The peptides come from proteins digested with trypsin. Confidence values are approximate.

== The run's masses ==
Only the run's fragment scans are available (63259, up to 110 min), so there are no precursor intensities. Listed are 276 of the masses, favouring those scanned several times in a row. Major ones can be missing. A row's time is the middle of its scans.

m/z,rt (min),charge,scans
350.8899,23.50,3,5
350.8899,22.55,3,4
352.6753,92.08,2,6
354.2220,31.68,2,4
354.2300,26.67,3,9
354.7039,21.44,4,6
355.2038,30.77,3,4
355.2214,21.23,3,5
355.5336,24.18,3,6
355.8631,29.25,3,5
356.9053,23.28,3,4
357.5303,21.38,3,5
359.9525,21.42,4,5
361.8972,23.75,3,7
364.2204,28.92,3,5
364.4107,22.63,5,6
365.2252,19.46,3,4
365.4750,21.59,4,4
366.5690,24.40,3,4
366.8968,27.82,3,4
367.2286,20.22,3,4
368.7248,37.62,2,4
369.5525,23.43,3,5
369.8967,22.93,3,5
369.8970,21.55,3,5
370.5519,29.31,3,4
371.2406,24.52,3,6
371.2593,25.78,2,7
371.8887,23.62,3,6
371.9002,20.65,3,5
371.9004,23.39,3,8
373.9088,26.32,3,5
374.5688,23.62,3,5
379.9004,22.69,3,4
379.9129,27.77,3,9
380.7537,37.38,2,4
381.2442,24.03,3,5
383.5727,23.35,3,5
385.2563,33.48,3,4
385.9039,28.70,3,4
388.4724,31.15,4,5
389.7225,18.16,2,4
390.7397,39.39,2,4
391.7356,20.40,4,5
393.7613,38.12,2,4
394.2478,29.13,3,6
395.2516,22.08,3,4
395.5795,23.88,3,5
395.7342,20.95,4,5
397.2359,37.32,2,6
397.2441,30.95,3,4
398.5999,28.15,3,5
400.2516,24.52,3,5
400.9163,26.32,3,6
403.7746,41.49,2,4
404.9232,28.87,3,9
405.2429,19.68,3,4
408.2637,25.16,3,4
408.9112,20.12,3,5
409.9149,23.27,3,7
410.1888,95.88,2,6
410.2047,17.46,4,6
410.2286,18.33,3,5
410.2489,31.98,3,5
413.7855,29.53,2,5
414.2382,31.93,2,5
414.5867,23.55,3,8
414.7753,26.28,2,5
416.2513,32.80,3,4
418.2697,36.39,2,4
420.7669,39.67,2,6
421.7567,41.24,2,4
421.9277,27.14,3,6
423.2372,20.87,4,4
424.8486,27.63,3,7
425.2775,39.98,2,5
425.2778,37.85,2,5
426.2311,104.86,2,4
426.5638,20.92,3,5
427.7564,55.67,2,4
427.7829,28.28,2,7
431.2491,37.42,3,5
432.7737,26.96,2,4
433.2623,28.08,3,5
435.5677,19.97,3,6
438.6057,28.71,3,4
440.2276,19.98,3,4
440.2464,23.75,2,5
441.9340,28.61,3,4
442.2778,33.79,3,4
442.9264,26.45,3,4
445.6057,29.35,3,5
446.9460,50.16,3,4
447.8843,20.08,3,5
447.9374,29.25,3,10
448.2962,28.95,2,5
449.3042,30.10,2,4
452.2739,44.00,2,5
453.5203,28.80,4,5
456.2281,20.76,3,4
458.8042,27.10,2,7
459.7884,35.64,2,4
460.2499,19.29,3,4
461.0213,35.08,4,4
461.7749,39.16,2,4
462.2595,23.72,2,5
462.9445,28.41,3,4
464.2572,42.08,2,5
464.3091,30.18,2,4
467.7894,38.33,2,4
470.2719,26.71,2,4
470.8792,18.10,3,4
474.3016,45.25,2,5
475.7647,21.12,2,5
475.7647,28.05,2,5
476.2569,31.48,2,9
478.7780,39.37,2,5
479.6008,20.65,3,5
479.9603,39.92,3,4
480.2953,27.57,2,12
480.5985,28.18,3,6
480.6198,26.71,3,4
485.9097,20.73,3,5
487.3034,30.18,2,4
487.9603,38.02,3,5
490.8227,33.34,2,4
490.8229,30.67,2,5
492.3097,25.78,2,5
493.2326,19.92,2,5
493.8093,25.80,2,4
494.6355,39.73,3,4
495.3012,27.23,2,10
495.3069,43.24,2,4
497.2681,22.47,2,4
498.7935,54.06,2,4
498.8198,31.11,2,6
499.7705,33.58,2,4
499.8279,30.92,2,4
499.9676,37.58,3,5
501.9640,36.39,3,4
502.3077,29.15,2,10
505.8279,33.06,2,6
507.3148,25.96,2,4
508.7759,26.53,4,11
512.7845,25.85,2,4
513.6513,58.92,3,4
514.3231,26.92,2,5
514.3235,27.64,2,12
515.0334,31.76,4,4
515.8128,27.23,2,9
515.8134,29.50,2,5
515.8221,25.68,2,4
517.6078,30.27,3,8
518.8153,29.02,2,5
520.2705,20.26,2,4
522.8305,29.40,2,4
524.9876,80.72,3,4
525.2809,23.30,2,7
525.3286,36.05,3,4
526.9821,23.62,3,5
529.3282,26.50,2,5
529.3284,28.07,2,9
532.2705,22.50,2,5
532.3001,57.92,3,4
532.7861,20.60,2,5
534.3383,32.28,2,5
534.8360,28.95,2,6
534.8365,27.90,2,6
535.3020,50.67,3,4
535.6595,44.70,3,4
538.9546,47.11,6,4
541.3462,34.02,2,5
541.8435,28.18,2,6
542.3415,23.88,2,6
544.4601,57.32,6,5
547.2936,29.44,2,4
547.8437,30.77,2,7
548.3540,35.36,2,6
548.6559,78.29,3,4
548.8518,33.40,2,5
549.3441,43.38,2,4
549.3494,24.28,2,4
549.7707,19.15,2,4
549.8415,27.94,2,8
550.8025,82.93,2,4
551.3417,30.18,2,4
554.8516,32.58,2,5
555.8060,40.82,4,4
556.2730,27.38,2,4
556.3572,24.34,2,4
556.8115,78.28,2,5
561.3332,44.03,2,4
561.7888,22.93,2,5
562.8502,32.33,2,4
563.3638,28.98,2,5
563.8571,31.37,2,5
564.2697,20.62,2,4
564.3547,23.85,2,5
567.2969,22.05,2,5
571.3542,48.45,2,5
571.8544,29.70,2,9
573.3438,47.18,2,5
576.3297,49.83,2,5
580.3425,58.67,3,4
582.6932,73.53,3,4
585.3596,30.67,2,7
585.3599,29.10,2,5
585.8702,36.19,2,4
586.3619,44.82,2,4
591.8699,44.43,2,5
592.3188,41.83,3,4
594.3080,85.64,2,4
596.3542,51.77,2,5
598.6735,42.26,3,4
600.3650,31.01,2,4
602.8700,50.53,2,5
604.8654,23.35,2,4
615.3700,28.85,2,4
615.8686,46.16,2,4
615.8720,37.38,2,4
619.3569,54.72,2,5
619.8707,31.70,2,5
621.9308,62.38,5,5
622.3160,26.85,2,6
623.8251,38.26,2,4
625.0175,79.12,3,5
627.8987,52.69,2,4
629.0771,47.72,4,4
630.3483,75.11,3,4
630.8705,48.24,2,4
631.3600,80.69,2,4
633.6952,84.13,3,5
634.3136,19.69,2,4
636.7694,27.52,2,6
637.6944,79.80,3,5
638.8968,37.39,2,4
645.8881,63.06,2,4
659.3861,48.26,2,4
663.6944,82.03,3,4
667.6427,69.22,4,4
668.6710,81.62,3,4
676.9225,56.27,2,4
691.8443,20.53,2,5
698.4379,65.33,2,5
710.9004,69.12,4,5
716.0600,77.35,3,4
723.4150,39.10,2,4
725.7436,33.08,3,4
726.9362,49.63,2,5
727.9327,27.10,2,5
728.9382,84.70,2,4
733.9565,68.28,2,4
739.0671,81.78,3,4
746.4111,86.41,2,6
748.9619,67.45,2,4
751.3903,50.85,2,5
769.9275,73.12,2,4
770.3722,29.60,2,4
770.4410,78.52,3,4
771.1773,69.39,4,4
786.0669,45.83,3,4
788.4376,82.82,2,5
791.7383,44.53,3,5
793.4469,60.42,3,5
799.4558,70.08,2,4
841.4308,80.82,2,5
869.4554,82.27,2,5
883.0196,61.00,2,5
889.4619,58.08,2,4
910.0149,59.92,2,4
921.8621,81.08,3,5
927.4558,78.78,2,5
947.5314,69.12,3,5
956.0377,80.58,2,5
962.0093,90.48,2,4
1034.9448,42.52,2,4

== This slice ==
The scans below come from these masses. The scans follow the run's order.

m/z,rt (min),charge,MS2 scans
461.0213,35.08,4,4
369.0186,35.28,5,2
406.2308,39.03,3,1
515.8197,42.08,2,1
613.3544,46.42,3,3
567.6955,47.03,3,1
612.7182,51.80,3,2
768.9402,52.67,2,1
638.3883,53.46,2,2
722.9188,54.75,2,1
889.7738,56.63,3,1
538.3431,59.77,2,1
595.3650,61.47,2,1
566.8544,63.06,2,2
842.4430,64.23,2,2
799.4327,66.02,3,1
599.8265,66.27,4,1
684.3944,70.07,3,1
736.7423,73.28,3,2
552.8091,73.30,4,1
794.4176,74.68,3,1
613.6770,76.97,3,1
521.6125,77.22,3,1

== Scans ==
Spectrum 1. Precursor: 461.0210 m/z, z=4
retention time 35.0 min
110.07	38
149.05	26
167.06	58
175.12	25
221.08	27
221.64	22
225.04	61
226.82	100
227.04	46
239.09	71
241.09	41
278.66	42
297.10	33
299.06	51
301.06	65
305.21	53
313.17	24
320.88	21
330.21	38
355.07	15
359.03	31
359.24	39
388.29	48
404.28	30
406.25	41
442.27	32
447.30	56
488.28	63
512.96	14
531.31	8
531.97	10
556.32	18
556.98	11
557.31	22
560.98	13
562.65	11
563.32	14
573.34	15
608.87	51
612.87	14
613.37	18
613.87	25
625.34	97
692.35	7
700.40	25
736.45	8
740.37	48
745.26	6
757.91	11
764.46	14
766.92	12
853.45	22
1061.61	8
Assignment: [+304.2071]-HNK[+304.2071]LDHEIAR
Confidence: firm
Annotated peaks:
ion	m/z
y1	175.12
y3	359.24
y4	488.28
y5	625.34
y5 2+	313.17
y6	740.37
y7	853.45
y9 2+	700.40
b1	442.27
b1 2+	221.64
b2	556.32
b2 2+	278.66
b3 3+	330.21
b5 2+	608.87
b5 3+	406.25
imm H	110.07
tag ion	305.21

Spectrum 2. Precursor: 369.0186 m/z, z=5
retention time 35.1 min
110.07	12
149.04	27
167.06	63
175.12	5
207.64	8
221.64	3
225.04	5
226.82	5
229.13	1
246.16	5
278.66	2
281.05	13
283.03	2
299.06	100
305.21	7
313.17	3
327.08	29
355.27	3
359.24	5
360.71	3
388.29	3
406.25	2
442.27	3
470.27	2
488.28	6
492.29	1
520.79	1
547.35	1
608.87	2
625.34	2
Same neutral mass as scan 1, at another charge and at about the same time. The peaks in common include that scan's b2 2+, b5 2+, b5 3+, y1, y3, y4, y5 and y5 2+.
Assignment: [+304.2071]-HNK[+304.2071]LDHEIAR
Confidence: firm
Annotated peaks:
ion	m/z
y1	175.12
y2	246.16
y3	359.24
y4	488.28
y5	625.34
y5 2+	313.17
b1	442.27
b1 2+	221.64
b2 2+	278.66
b5 2+	608.87
b5 3+	406.25
y2-NH3	229.13
y4-H2O	470.27
imm H	110.07
tag ion	305.21

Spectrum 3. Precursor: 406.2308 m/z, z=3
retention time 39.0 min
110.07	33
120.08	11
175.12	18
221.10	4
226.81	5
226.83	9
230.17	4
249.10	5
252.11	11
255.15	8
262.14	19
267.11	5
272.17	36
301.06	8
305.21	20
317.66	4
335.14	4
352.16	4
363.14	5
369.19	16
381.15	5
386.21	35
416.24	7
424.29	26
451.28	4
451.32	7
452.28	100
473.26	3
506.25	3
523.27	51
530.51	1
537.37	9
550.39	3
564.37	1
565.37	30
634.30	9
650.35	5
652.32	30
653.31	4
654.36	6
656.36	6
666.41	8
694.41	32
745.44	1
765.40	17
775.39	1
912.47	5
Assignment: [+304.2071]-FIEHNPR
Confidence: firm
Annotated peaks:
ion	m/z
y1	175.12
y2	272.17
y3	386.21
y4	523.27
y4 2+	262.14
y5	652.32
y6	765.40
b1	452.28
b2	565.37
b3	694.41
b4 2+	416.24
b5 2+	473.26
y2-NH3	255.15
y3-NH3	369.19
y4-NH3	506.25
y5-H2O	634.30
y5-H2O 2+	317.66
a1	424.29
a2	537.37
a3	666.41
int EH-H2O	249.10
int HN	252.11
int EH	267.11
int EHN-H2O	363.14
int EHN	381.15
imm H	110.07
imm F	120.08
tag ion	305.21

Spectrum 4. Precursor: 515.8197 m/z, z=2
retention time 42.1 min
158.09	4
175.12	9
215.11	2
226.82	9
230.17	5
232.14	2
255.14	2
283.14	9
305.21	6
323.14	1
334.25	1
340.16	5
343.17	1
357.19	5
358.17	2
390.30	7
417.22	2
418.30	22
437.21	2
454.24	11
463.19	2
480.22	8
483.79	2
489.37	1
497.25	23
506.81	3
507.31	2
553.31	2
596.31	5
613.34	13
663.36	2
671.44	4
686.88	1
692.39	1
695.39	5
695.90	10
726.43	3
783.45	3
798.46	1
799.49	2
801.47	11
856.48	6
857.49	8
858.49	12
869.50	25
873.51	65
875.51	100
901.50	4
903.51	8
Assignment: [+304.2071]-IVPGQGR
Confidence: firm
Annotated peaks:
ion	m/z
y1	175.12
y2	232.14
y4	417.22
y6	613.34
b1	418.30
b4	671.44
b5	799.49
y1-NH3	158.09
y2-NH3	215.11
y3-NH3	343.17
y5-NH3	497.25
y6-NH3	596.31
a1	390.30
a2	489.37
precursor-H2O 2+	506.81
precursor-NH3 2+	507.31
int PGQ	283.14
int PGQG	340.16
tag ion	305.21

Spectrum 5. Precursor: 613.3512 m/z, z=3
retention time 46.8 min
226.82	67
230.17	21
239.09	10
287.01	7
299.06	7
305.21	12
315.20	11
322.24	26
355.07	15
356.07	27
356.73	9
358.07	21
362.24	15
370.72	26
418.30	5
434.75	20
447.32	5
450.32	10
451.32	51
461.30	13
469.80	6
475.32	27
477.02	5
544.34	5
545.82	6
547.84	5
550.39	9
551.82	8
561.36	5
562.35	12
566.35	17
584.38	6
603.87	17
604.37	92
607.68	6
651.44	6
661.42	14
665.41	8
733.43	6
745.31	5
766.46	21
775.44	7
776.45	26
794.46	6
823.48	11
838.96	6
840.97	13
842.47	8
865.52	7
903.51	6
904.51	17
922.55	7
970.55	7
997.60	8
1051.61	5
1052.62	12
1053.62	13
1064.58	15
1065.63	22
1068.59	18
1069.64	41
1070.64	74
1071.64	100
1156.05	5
Assignment: [+304.2071]-AVHQQFGDTVK[+304.2071]
Confidence: firm
Annotated peaks:
ion	m/z
y1	451.32
y2	550.39
y3	651.44
y4	766.46
y5	823.48
y6	970.55
b2	475.32
b4 2+	370.72
b5 2+	434.75
a2	447.32
a3	584.38
precursor-NH3 3+	607.68
tag ion	305.21

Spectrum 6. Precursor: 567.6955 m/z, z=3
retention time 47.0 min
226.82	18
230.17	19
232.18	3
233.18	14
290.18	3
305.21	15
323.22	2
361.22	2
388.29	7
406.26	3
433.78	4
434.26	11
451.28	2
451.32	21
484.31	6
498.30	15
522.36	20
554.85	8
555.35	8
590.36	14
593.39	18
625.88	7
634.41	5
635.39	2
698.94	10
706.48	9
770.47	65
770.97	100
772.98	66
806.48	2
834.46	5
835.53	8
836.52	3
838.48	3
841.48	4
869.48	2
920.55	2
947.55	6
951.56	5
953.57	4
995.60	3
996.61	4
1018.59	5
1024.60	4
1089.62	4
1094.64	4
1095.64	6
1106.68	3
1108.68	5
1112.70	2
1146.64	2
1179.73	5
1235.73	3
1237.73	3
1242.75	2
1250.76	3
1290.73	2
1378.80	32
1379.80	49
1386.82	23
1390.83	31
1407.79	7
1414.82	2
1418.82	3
Assignment: [+304.2071]-EK[+304.2071]ELAAK[+304.2071]
Confidence: fair
Alternatives: [+304.2071]-EK[+304.2071]EIAAK[+304.2071], speculative
Annotated peaks under the best match:
ion	m/z
y1	451.32
y2	522.36
y3	593.39
y4	706.48
y6 2+	634.41
b1	434.26
b2 2+	433.78
b3	995.60
b3 2+	498.30
b4	1108.68
b4 2+	554.85
b5	1179.73
b5 2+	590.36
b6	1250.76
b6 2+	625.88
a1	406.26
tag ion	305.21
b4 2+ M+1	555.35
b3 M+1	996.61

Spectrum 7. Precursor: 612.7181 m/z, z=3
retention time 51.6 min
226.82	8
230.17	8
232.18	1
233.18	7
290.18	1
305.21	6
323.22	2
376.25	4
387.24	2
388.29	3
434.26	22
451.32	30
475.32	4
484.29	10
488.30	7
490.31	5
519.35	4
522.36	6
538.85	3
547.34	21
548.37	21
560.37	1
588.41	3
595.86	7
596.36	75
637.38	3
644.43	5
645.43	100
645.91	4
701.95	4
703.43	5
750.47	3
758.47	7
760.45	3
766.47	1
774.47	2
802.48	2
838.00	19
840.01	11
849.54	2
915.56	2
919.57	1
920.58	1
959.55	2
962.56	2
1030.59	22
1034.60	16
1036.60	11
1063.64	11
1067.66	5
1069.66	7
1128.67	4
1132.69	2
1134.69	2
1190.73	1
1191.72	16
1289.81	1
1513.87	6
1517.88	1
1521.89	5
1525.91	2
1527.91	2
Assignment: [+304.2071]-ELPK[+304.2071]DPPK[+304.2071]
Confidence: firm
Annotated peaks:
ion	m/z
y1	451.32
y2	548.37
y3	645.43
y3 2+	323.22
y4	760.45
y6	1289.81
y7 2+	701.95
b1	434.26
b2	547.34
b4 2+	538.85
b5	1191.72
b5 2+	596.36
a2	519.35
int LPK[+304.2071]D	758.47
tag ion	305.21

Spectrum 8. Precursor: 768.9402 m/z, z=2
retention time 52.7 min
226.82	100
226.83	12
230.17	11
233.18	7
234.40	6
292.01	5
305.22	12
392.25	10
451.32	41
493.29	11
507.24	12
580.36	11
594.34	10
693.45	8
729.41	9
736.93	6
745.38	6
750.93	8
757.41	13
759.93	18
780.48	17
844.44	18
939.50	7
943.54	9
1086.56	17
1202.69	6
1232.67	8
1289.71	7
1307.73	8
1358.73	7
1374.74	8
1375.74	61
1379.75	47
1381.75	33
Assignment: [+304.2071]-STTYSLEK[+304.2071]
Confidence: firm
Annotated peaks:
ion	m/z
y1	451.32
y2	580.36
y3	693.45
y4	780.48
y5	943.54
b1	392.25
b2	493.29
b3	594.34
b4	757.41
b5	844.44
b7	1086.56
b6-H2O	939.50
a4	729.41
tag ion	305.22

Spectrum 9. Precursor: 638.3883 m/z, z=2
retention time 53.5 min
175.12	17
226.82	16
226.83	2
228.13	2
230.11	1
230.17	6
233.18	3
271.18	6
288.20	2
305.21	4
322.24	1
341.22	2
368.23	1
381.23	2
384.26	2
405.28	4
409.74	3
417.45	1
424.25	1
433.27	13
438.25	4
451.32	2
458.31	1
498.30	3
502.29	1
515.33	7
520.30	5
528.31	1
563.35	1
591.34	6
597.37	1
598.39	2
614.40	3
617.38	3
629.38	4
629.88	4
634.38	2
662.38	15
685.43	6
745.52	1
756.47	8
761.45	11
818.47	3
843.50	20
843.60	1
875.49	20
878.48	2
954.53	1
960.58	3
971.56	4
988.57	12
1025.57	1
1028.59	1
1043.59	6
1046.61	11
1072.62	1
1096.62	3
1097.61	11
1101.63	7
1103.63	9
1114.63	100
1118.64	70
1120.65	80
Assignment: [+304.2071]-QSAAVGGLIR
Confidence: firm
Annotated peaks:
ion	m/z
y1	175.12
y2	288.20
y4	458.31
y5	515.33
y6	614.40
y7	685.43
y8	756.47
y9	843.50
b1	433.27
b2	520.30
b3	591.34
b4	662.38
b5	761.45
b6	818.47
b7	875.49
b8	988.57
y2-NH3	271.18
y3-NH3	384.26
y5-NH3	498.30
y6-NH3	597.37
b2-H2O	502.29
a1	405.28
a3	563.35
a4	634.38
a8	960.58
precursor-H2O 2+	629.38
precursor-NH3 2+	629.88
int AVG	228.13
int SAA	230.11
int GGLI	341.22
tag ion	305.21

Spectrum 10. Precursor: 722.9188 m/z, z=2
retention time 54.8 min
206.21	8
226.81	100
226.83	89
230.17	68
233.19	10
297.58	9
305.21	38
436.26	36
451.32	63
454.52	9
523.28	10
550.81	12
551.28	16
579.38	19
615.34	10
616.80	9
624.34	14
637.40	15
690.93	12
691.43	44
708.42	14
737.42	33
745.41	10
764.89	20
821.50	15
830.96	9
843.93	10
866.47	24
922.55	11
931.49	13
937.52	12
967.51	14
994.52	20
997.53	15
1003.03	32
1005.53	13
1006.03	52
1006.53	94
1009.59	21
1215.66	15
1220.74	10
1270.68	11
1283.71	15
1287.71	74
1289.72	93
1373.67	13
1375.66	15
Assignment: [+304.2071]-MSTLEQK[+304.2071]
Confidence: firm
Annotated peaks:
ion	m/z
y1	451.32
y2	579.38
y3	708.42
y4	821.50
y5	922.55
y6	1009.59
b1	436.26
b2	523.28
b3	624.34
b4	737.42
b5	866.47
b6	994.52
tag ion	305.21

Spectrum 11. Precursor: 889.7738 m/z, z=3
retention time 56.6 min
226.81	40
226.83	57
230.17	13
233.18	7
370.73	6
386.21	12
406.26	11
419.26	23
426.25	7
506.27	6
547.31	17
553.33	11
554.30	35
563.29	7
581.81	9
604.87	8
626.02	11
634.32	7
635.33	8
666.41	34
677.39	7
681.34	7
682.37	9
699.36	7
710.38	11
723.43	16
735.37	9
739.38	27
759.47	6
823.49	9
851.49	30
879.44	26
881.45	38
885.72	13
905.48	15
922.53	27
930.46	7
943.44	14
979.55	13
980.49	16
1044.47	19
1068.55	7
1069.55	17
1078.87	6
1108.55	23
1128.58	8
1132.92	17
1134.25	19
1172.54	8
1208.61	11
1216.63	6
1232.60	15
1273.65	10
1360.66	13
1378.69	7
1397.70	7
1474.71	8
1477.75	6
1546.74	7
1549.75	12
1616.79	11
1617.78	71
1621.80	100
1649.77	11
Assignment: [+304.2071]-TFLGQAGGGDTSVQTGM[+15.9949]GGAPAGGPR
Confidence: firm
Annotated peaks:
ion	m/z
y4	386.21
y6	554.30
y9	739.38
y11	943.44
y12	1044.47
y13	1172.54
b1	406.26
b2	553.33
b3	666.41
b4	723.43
b5	851.49
b6	922.53
b7	979.55
b10	1208.61
y11-CH4SO	879.44
y12-CH4SO	980.49
y13-CH4SO	1108.55
b12-H2O	1378.69
b13-H2O	1477.75
a5	823.49
Probably mixed in: [+304.2071]-NQYYGITAGPAYR, 2+, precursor 889.46. Ions: y4 506.27, b2 547.31, y5 563.29, y6 634.32, b3 710.38, y7 735.37, y9 905.48, b5 930.46, y10 1068.55

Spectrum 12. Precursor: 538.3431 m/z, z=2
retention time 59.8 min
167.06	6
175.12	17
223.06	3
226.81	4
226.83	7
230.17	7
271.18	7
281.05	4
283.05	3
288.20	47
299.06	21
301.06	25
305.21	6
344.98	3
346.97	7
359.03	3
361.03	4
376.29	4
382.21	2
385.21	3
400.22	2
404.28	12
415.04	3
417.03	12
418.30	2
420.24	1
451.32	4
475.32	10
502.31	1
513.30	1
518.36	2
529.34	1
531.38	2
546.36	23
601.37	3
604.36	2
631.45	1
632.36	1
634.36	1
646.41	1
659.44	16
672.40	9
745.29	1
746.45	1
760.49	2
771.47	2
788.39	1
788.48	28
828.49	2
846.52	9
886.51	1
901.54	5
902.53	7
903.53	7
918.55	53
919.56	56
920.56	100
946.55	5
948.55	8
Assignment: [+304.2071]-VAAIEIR
Confidence: firm
Annotated peaks:
ion	m/z
y1	175.12
y2	288.20
y5	601.37
y6	672.40
b1	404.28
b2	475.32
b3	546.36
b4	659.44
b5	788.48
y2-NH3	271.18
y3-NH3	400.22
y4-NH3	513.30
a1	376.29
a3	518.36
a4	631.45
a5	760.49
precursor-H2O 2+	529.34
int AAIE	385.21
tag ion	305.21

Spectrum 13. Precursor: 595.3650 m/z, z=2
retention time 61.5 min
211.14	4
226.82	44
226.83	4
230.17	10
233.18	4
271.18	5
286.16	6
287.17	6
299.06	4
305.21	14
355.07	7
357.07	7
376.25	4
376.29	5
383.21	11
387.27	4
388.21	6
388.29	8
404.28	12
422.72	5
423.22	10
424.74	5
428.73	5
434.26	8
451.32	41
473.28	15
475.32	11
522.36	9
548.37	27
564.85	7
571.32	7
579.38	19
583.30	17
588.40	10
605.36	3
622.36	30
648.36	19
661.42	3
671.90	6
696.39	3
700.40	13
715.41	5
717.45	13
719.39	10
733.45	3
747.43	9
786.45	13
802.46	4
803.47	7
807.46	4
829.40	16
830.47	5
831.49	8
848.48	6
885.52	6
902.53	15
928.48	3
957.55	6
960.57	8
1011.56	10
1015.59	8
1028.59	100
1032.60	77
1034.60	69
Assignment: [+304.2071]-VAIENALR
Confidence: good
Annotated peaks:
ion	m/z
y4	473.28
y6	715.41
y7	786.45
b1	404.28
b2	475.32
b3	588.40
b4	717.45
b5	831.49
b6	902.53
y2-NH3	271.18
a1	376.29
tag ion	305.21

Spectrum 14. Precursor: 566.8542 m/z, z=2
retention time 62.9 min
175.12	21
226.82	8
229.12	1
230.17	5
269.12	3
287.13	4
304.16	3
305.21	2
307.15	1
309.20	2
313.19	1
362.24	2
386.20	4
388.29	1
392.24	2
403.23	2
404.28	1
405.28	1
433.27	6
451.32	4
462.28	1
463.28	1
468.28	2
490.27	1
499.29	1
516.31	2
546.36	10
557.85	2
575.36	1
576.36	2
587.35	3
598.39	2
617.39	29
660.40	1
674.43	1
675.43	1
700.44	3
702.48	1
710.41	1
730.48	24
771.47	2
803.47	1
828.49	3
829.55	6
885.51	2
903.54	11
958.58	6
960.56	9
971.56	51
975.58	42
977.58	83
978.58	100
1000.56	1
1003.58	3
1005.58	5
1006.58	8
Assignment: [+304.2071]-GALALVER
Confidence: firm
Annotated peaks:
ion	m/z
y1	175.12
y2	304.16
y3	403.23
y4	516.31
y5	587.35
y6	700.44
y7	771.47
b1	362.24
b2	433.27
b3	546.36
b4	617.39
b5	730.48
b6	829.55
y2-NH3	287.13
y3-NH3	386.20
y4-NH3	499.29
a2	405.28
a5	702.48
precursor-H2O 2+	557.85
tag ion	305.21

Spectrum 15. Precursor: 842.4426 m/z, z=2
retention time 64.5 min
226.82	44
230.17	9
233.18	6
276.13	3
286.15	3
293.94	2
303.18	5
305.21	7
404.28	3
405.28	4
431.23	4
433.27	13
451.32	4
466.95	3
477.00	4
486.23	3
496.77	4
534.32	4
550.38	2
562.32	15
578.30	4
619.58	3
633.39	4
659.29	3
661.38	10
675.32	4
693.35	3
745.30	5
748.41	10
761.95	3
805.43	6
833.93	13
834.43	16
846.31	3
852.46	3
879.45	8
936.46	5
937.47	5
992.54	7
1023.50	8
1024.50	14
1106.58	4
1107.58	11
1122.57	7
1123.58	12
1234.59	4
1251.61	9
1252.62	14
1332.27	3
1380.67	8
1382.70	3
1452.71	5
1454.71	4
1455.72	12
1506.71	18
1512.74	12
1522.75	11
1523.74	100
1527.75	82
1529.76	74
Assignment: [+304.2071]-QEVSMLNFQQR
Confidence: firm
Annotated peaks:
ion	m/z
y2	303.18
y3	431.23
y4	578.30
y6	805.43
y7	936.46
y8	1023.50
y9	1122.57
y10	1251.61
b1	433.27
b2	562.32
b3	661.38
b4	748.41
b5	879.45
b6	992.54
b7	1106.58
y2-NH3	286.15
y5-NH3	675.32
y10-NH3	1234.59
a1	405.28
a2	534.32
a3	633.39
precursor-NH3 2+	833.93
tag ion	305.21
y7 M+1	937.47
y10 M+1	1252.62

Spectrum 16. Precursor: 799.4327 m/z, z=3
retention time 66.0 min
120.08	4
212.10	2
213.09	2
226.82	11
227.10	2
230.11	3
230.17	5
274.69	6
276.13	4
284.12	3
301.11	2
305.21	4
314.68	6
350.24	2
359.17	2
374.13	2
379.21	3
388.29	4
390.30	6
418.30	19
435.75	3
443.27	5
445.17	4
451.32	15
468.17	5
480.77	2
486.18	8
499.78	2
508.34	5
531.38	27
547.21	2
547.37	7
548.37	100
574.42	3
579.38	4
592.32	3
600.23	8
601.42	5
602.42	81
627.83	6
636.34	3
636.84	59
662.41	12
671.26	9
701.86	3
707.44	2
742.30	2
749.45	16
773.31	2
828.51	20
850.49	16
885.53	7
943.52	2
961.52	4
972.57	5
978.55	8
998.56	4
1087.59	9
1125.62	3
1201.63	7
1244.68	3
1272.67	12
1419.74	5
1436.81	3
Assignment: [+304.2071]-SHVELQPGFDFQQAGK[+304.2071]
Confidence: good
Annotated peaks:
ion	m/z
y1	451.32
y2	508.34
y3	579.38
y4	707.44
b3 2+	314.68
b4 2+	379.21
b5 2+	435.75
b6	998.56
b6 2+	499.78
imm F	120.08
tag ion	305.21

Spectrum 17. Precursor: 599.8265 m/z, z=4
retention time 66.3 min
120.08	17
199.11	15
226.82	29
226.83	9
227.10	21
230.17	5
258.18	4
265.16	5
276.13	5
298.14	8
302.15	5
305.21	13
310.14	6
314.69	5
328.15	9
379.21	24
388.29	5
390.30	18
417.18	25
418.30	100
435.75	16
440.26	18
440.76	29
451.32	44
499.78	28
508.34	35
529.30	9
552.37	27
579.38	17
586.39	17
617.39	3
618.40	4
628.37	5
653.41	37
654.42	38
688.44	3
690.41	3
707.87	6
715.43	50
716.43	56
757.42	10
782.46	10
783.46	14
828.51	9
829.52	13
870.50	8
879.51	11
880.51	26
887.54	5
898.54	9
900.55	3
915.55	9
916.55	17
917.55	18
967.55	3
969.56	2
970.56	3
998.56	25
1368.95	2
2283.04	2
The same neutral mass as scan 16, in a different charge state and at about the same time. The peaks in common include scan 16's b3 2+, b4 2+, b5 2+, b6, b6 2+, y1, y2 and y3.
Assignment: [+304.2071]-SHVELQPGFDFQQAGK[+304.2071]
Confidence: firm
Annotated peaks:
ion	m/z
y1	451.32
y2	508.34
y3	579.38
b2	529.30
b2 2+	265.16
b3	628.37
b3 2+	314.69
b4	757.42
b4 2+	379.21
b5	870.50
b5 2+	435.75
b6	998.56
b6 2+	499.78
b10 2+	707.87
y4-NH3	690.41
a6	970.56
int PGF	302.15
int PGFD	417.18
imm F	120.08
tag ion	305.21
Probably mixed in: [+304.2071]-IPAELSPETTK[+304.2071], 3+, precursor 598.69. Ions: y2 552.37, b3 586.39, y3 653.41, b4 715.43, y4 782.46, b5 828.51, y5 879.51, b6 915.55

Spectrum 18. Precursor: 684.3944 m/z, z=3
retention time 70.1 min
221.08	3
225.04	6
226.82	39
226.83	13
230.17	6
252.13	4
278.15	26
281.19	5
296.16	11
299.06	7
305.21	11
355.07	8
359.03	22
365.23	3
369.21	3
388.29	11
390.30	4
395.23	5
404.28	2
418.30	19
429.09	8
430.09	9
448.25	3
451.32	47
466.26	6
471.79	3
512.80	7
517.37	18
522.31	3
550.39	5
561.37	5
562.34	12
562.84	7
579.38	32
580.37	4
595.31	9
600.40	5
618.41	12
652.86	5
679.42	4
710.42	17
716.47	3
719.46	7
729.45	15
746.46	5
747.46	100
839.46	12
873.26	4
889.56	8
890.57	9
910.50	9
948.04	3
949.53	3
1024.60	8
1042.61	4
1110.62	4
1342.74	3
Assignment: [+304.2071]-IVTEPPTVAEMQK[+304.2071]
Confidence: firm
Annotated peaks:
ion	m/z
y1	451.32
y2	579.38
y3	710.42
y4	839.46
y5	910.50
y7	1110.62
y9 2+	652.86
b1	418.30
b2	517.37
b3	618.41
b4	747.46
b7	1042.61
y2-H2O	561.37
y2-NH3	562.34
b3-H2O	600.40
b4-H2O	729.45
b7-H2O	1024.60
a1	390.30
a4	719.46
int PPT-H2O	278.15
int PPT	296.16
int PTVA	369.21
int PPTV	395.23
int PPTVA	466.26
int PPTVAE	595.31
tag ion	305.21

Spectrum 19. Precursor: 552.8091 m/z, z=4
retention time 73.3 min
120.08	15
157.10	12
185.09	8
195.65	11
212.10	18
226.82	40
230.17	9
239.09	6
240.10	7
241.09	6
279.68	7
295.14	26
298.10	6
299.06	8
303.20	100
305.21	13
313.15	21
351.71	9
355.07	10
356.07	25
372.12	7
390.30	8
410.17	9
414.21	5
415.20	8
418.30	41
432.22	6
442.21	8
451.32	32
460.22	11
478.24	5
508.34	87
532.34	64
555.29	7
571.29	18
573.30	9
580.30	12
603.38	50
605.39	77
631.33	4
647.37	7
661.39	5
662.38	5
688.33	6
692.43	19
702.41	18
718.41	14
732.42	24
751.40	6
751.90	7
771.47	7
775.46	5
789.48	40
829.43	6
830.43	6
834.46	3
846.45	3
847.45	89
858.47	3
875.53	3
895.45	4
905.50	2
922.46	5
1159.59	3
Assignment: [+304.2071]-INAEDPNTFLPSPGK[+304.2071]
Confidence: firm
Annotated peaks:
ion	m/z
y1	451.32
y2	508.34
y3	605.39
y3 2+	303.20
y4	692.43
y5	789.48
b1	418.30
b2	532.34
b3	603.38
b4	732.42
b5	847.45
b8	1159.59
y5-H2O	771.47
b5-H2O	829.43
a1	390.30
int PS-CO	157.10
int PS	185.09
int PN	212.10
int PNT-H2O	295.14
int PNT	313.15
int PNTF	460.22
int PNTFL	573.30
imm F	120.08
tag ion	305.21

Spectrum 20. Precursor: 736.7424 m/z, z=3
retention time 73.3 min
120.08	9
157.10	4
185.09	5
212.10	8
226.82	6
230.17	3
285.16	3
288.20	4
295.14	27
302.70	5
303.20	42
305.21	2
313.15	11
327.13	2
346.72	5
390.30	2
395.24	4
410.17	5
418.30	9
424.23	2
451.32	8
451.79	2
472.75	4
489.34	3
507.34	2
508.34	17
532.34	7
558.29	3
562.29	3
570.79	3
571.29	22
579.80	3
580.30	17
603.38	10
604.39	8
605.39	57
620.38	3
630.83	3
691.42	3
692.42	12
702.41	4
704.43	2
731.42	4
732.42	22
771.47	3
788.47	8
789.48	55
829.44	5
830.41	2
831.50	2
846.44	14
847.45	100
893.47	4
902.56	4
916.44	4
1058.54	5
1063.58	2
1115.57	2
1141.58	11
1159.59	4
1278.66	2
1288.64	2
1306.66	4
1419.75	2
The same neutral mass as scan 19, in a different charge state and at about the same time. Shared peaks include that scan's b5, b8, y1, y2, y3, y3 2+, y4 and y5.
Assignment: [+304.2071]-INAEDPNTFLPSPGK[+304.2071]
Confidence: firm
Annotated peaks:
ion	m/z
y1	451.32
y2	508.34
y3	605.39
y3 2+	303.20
y4	692.42
y4 2+	346.72
y5	789.48
y5 2+	395.24
y6	902.56
y6 2+	451.79
b1	418.30
b2	532.34
b3	603.38
b4	732.42
b5	847.45
b7	1058.54
b8	1159.59
b9	1306.66
b10	1419.75
y5-H2O	771.47
b5-H2O	829.44
b5-NH3	830.41
b8-H2O	1141.58
b9-H2O	1288.64
a1	390.30
a4	704.43
a9	1278.66
int PS-CO	157.10
int PS	185.09
int PN	212.10
int PNT-H2O	295.14
int PNT	313.15
int DPN	327.13
imm F	120.08
tag ion	305.21
Probably mixed in: [+304.2071]-AIMASDLGLNPNSAGSDIR, 3+, precursor 736.05. Ions: y2 288.20, b2 489.34, b3 620.38, b4 691.42, b6 893.47, y9 916.44, b8 1063.58

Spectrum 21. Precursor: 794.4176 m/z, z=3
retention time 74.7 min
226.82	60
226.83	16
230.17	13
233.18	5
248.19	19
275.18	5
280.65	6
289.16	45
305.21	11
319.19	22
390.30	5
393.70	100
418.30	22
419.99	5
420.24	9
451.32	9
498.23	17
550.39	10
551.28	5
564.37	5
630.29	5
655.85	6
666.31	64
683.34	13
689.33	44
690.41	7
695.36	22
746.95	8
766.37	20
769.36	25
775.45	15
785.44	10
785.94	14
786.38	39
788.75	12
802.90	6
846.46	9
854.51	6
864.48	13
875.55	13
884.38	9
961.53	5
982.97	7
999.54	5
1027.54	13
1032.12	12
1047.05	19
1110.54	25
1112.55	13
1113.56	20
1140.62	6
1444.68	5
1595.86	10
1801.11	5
Assignment: [+304.2071]-ISNASSYIQLVDPERDNR
Confidence: firm
Annotated peaks:
ion	m/z
y2	289.16
y4 2+	280.65
y5	689.33
y6	786.38
y6 2+	393.70
y9	1113.56
y13 2+	802.90
b1	418.30
b4	690.41
b6	864.48
b7	1027.54
b8	1140.62
b12	1595.86
b16 2+	1047.05
y6-NH3	769.36
y7-NH3	884.38
b6-H2O	846.46
a1	390.30
a7	999.54
precursor-NH3 3+	788.75
int DPER	498.23
tag ion	305.21

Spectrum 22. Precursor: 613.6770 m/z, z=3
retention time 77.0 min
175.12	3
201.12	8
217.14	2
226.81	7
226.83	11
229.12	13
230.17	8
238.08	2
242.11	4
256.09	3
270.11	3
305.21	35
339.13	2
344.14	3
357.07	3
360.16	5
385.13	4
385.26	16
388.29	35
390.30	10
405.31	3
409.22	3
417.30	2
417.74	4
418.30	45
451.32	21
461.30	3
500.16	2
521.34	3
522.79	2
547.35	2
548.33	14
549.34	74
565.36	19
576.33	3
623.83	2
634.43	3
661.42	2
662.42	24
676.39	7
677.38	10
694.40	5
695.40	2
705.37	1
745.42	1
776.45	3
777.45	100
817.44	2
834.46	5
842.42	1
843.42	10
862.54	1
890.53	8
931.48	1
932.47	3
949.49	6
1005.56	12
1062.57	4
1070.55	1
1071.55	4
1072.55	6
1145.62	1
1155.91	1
Assignment: unassigned

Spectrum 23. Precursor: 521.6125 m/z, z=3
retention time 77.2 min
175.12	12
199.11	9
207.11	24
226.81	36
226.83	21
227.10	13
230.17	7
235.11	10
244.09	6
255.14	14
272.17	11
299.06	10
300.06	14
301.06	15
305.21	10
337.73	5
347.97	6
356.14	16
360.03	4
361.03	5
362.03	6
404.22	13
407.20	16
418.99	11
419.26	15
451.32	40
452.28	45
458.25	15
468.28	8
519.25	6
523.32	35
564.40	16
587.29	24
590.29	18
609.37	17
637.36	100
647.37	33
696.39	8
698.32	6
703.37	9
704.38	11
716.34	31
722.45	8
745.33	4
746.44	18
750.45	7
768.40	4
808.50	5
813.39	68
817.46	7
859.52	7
Assignment: [+304.2071]-FANLPEEWPR
Confidence: firm
Annotated peaks:
ion	m/z
y1	175.12
y2	272.17
y3	458.25
y4	587.29
y5	716.34
y6	813.39
y6 2+	407.20
b1	452.28
b2	523.32
b3	637.36
y2-NH3	255.14
y5-H2O	698.32
a3	609.37
int PE-CO	199.11
int PE	227.10
int PEE	356.14
tag ion	305.21
Probably mixed in: [+304.2071]-NIDVLIADTAGR, 3+, precursor 521.30. Ions: y4 404.22, y5 519.25, y6 590.29, b3 647.37, y7 703.37, b4 746.44, b5 859.52

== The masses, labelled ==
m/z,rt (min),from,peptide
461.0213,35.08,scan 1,[+304.2071]-HNK[+304.2071]LDHEIAR
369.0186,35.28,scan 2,[+304.2071]-HNK[+304.2071]LDHEIAR
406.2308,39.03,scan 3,[+304.2071]-FIEHNPR
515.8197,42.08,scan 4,[+304.2071]-IVPGQGR
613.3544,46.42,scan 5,[+304.2071]-AVHQQFGDTVK[+304.2071]
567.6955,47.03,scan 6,[+304.2071]-EK[+304.2071]ELAAK[+304.2071] (I or L uncertain)
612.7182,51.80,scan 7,[+304.2071]-ELPK[+304.2071]DPPK[+304.2071]
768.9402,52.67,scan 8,[+304.2071]-STTYSLEK[+304.2071]
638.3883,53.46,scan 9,[+304.2071]-QSAAVGGLIR
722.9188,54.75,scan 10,[+304.2071]-MSTLEQK[+304.2071]
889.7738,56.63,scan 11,[+304.2071]-TFLGQAGGGDTSVQTGM[+15.9949]GGAPAGGPR
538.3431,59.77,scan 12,[+304.2071]-VAAIEIR
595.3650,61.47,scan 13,[+304.2071]-VAIENALR
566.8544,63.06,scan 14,[+304.2071]-GALALVER
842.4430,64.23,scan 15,[+304.2071]-QEVSMLNFQQR
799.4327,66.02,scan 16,[+304.2071]-SHVELQPGFDFQQAGK[+304.2071]
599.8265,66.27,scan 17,[+304.2071]-SHVELQPGFDFQQAGK[+304.2071]
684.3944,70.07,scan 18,[+304.2071]-IVTEPPTVAEMQK[+304.2071]
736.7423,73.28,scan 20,[+304.2071]-INAEDPNTFLPSPGK[+304.2071]
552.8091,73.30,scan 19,[+304.2071]-INAEDPNTFLPSPGK[+304.2071]
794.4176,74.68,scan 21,[+304.2071]-ISNASSYIQLVDPERDNR
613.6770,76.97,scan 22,unknown
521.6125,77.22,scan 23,[+304.2071]-FANLPEEWPR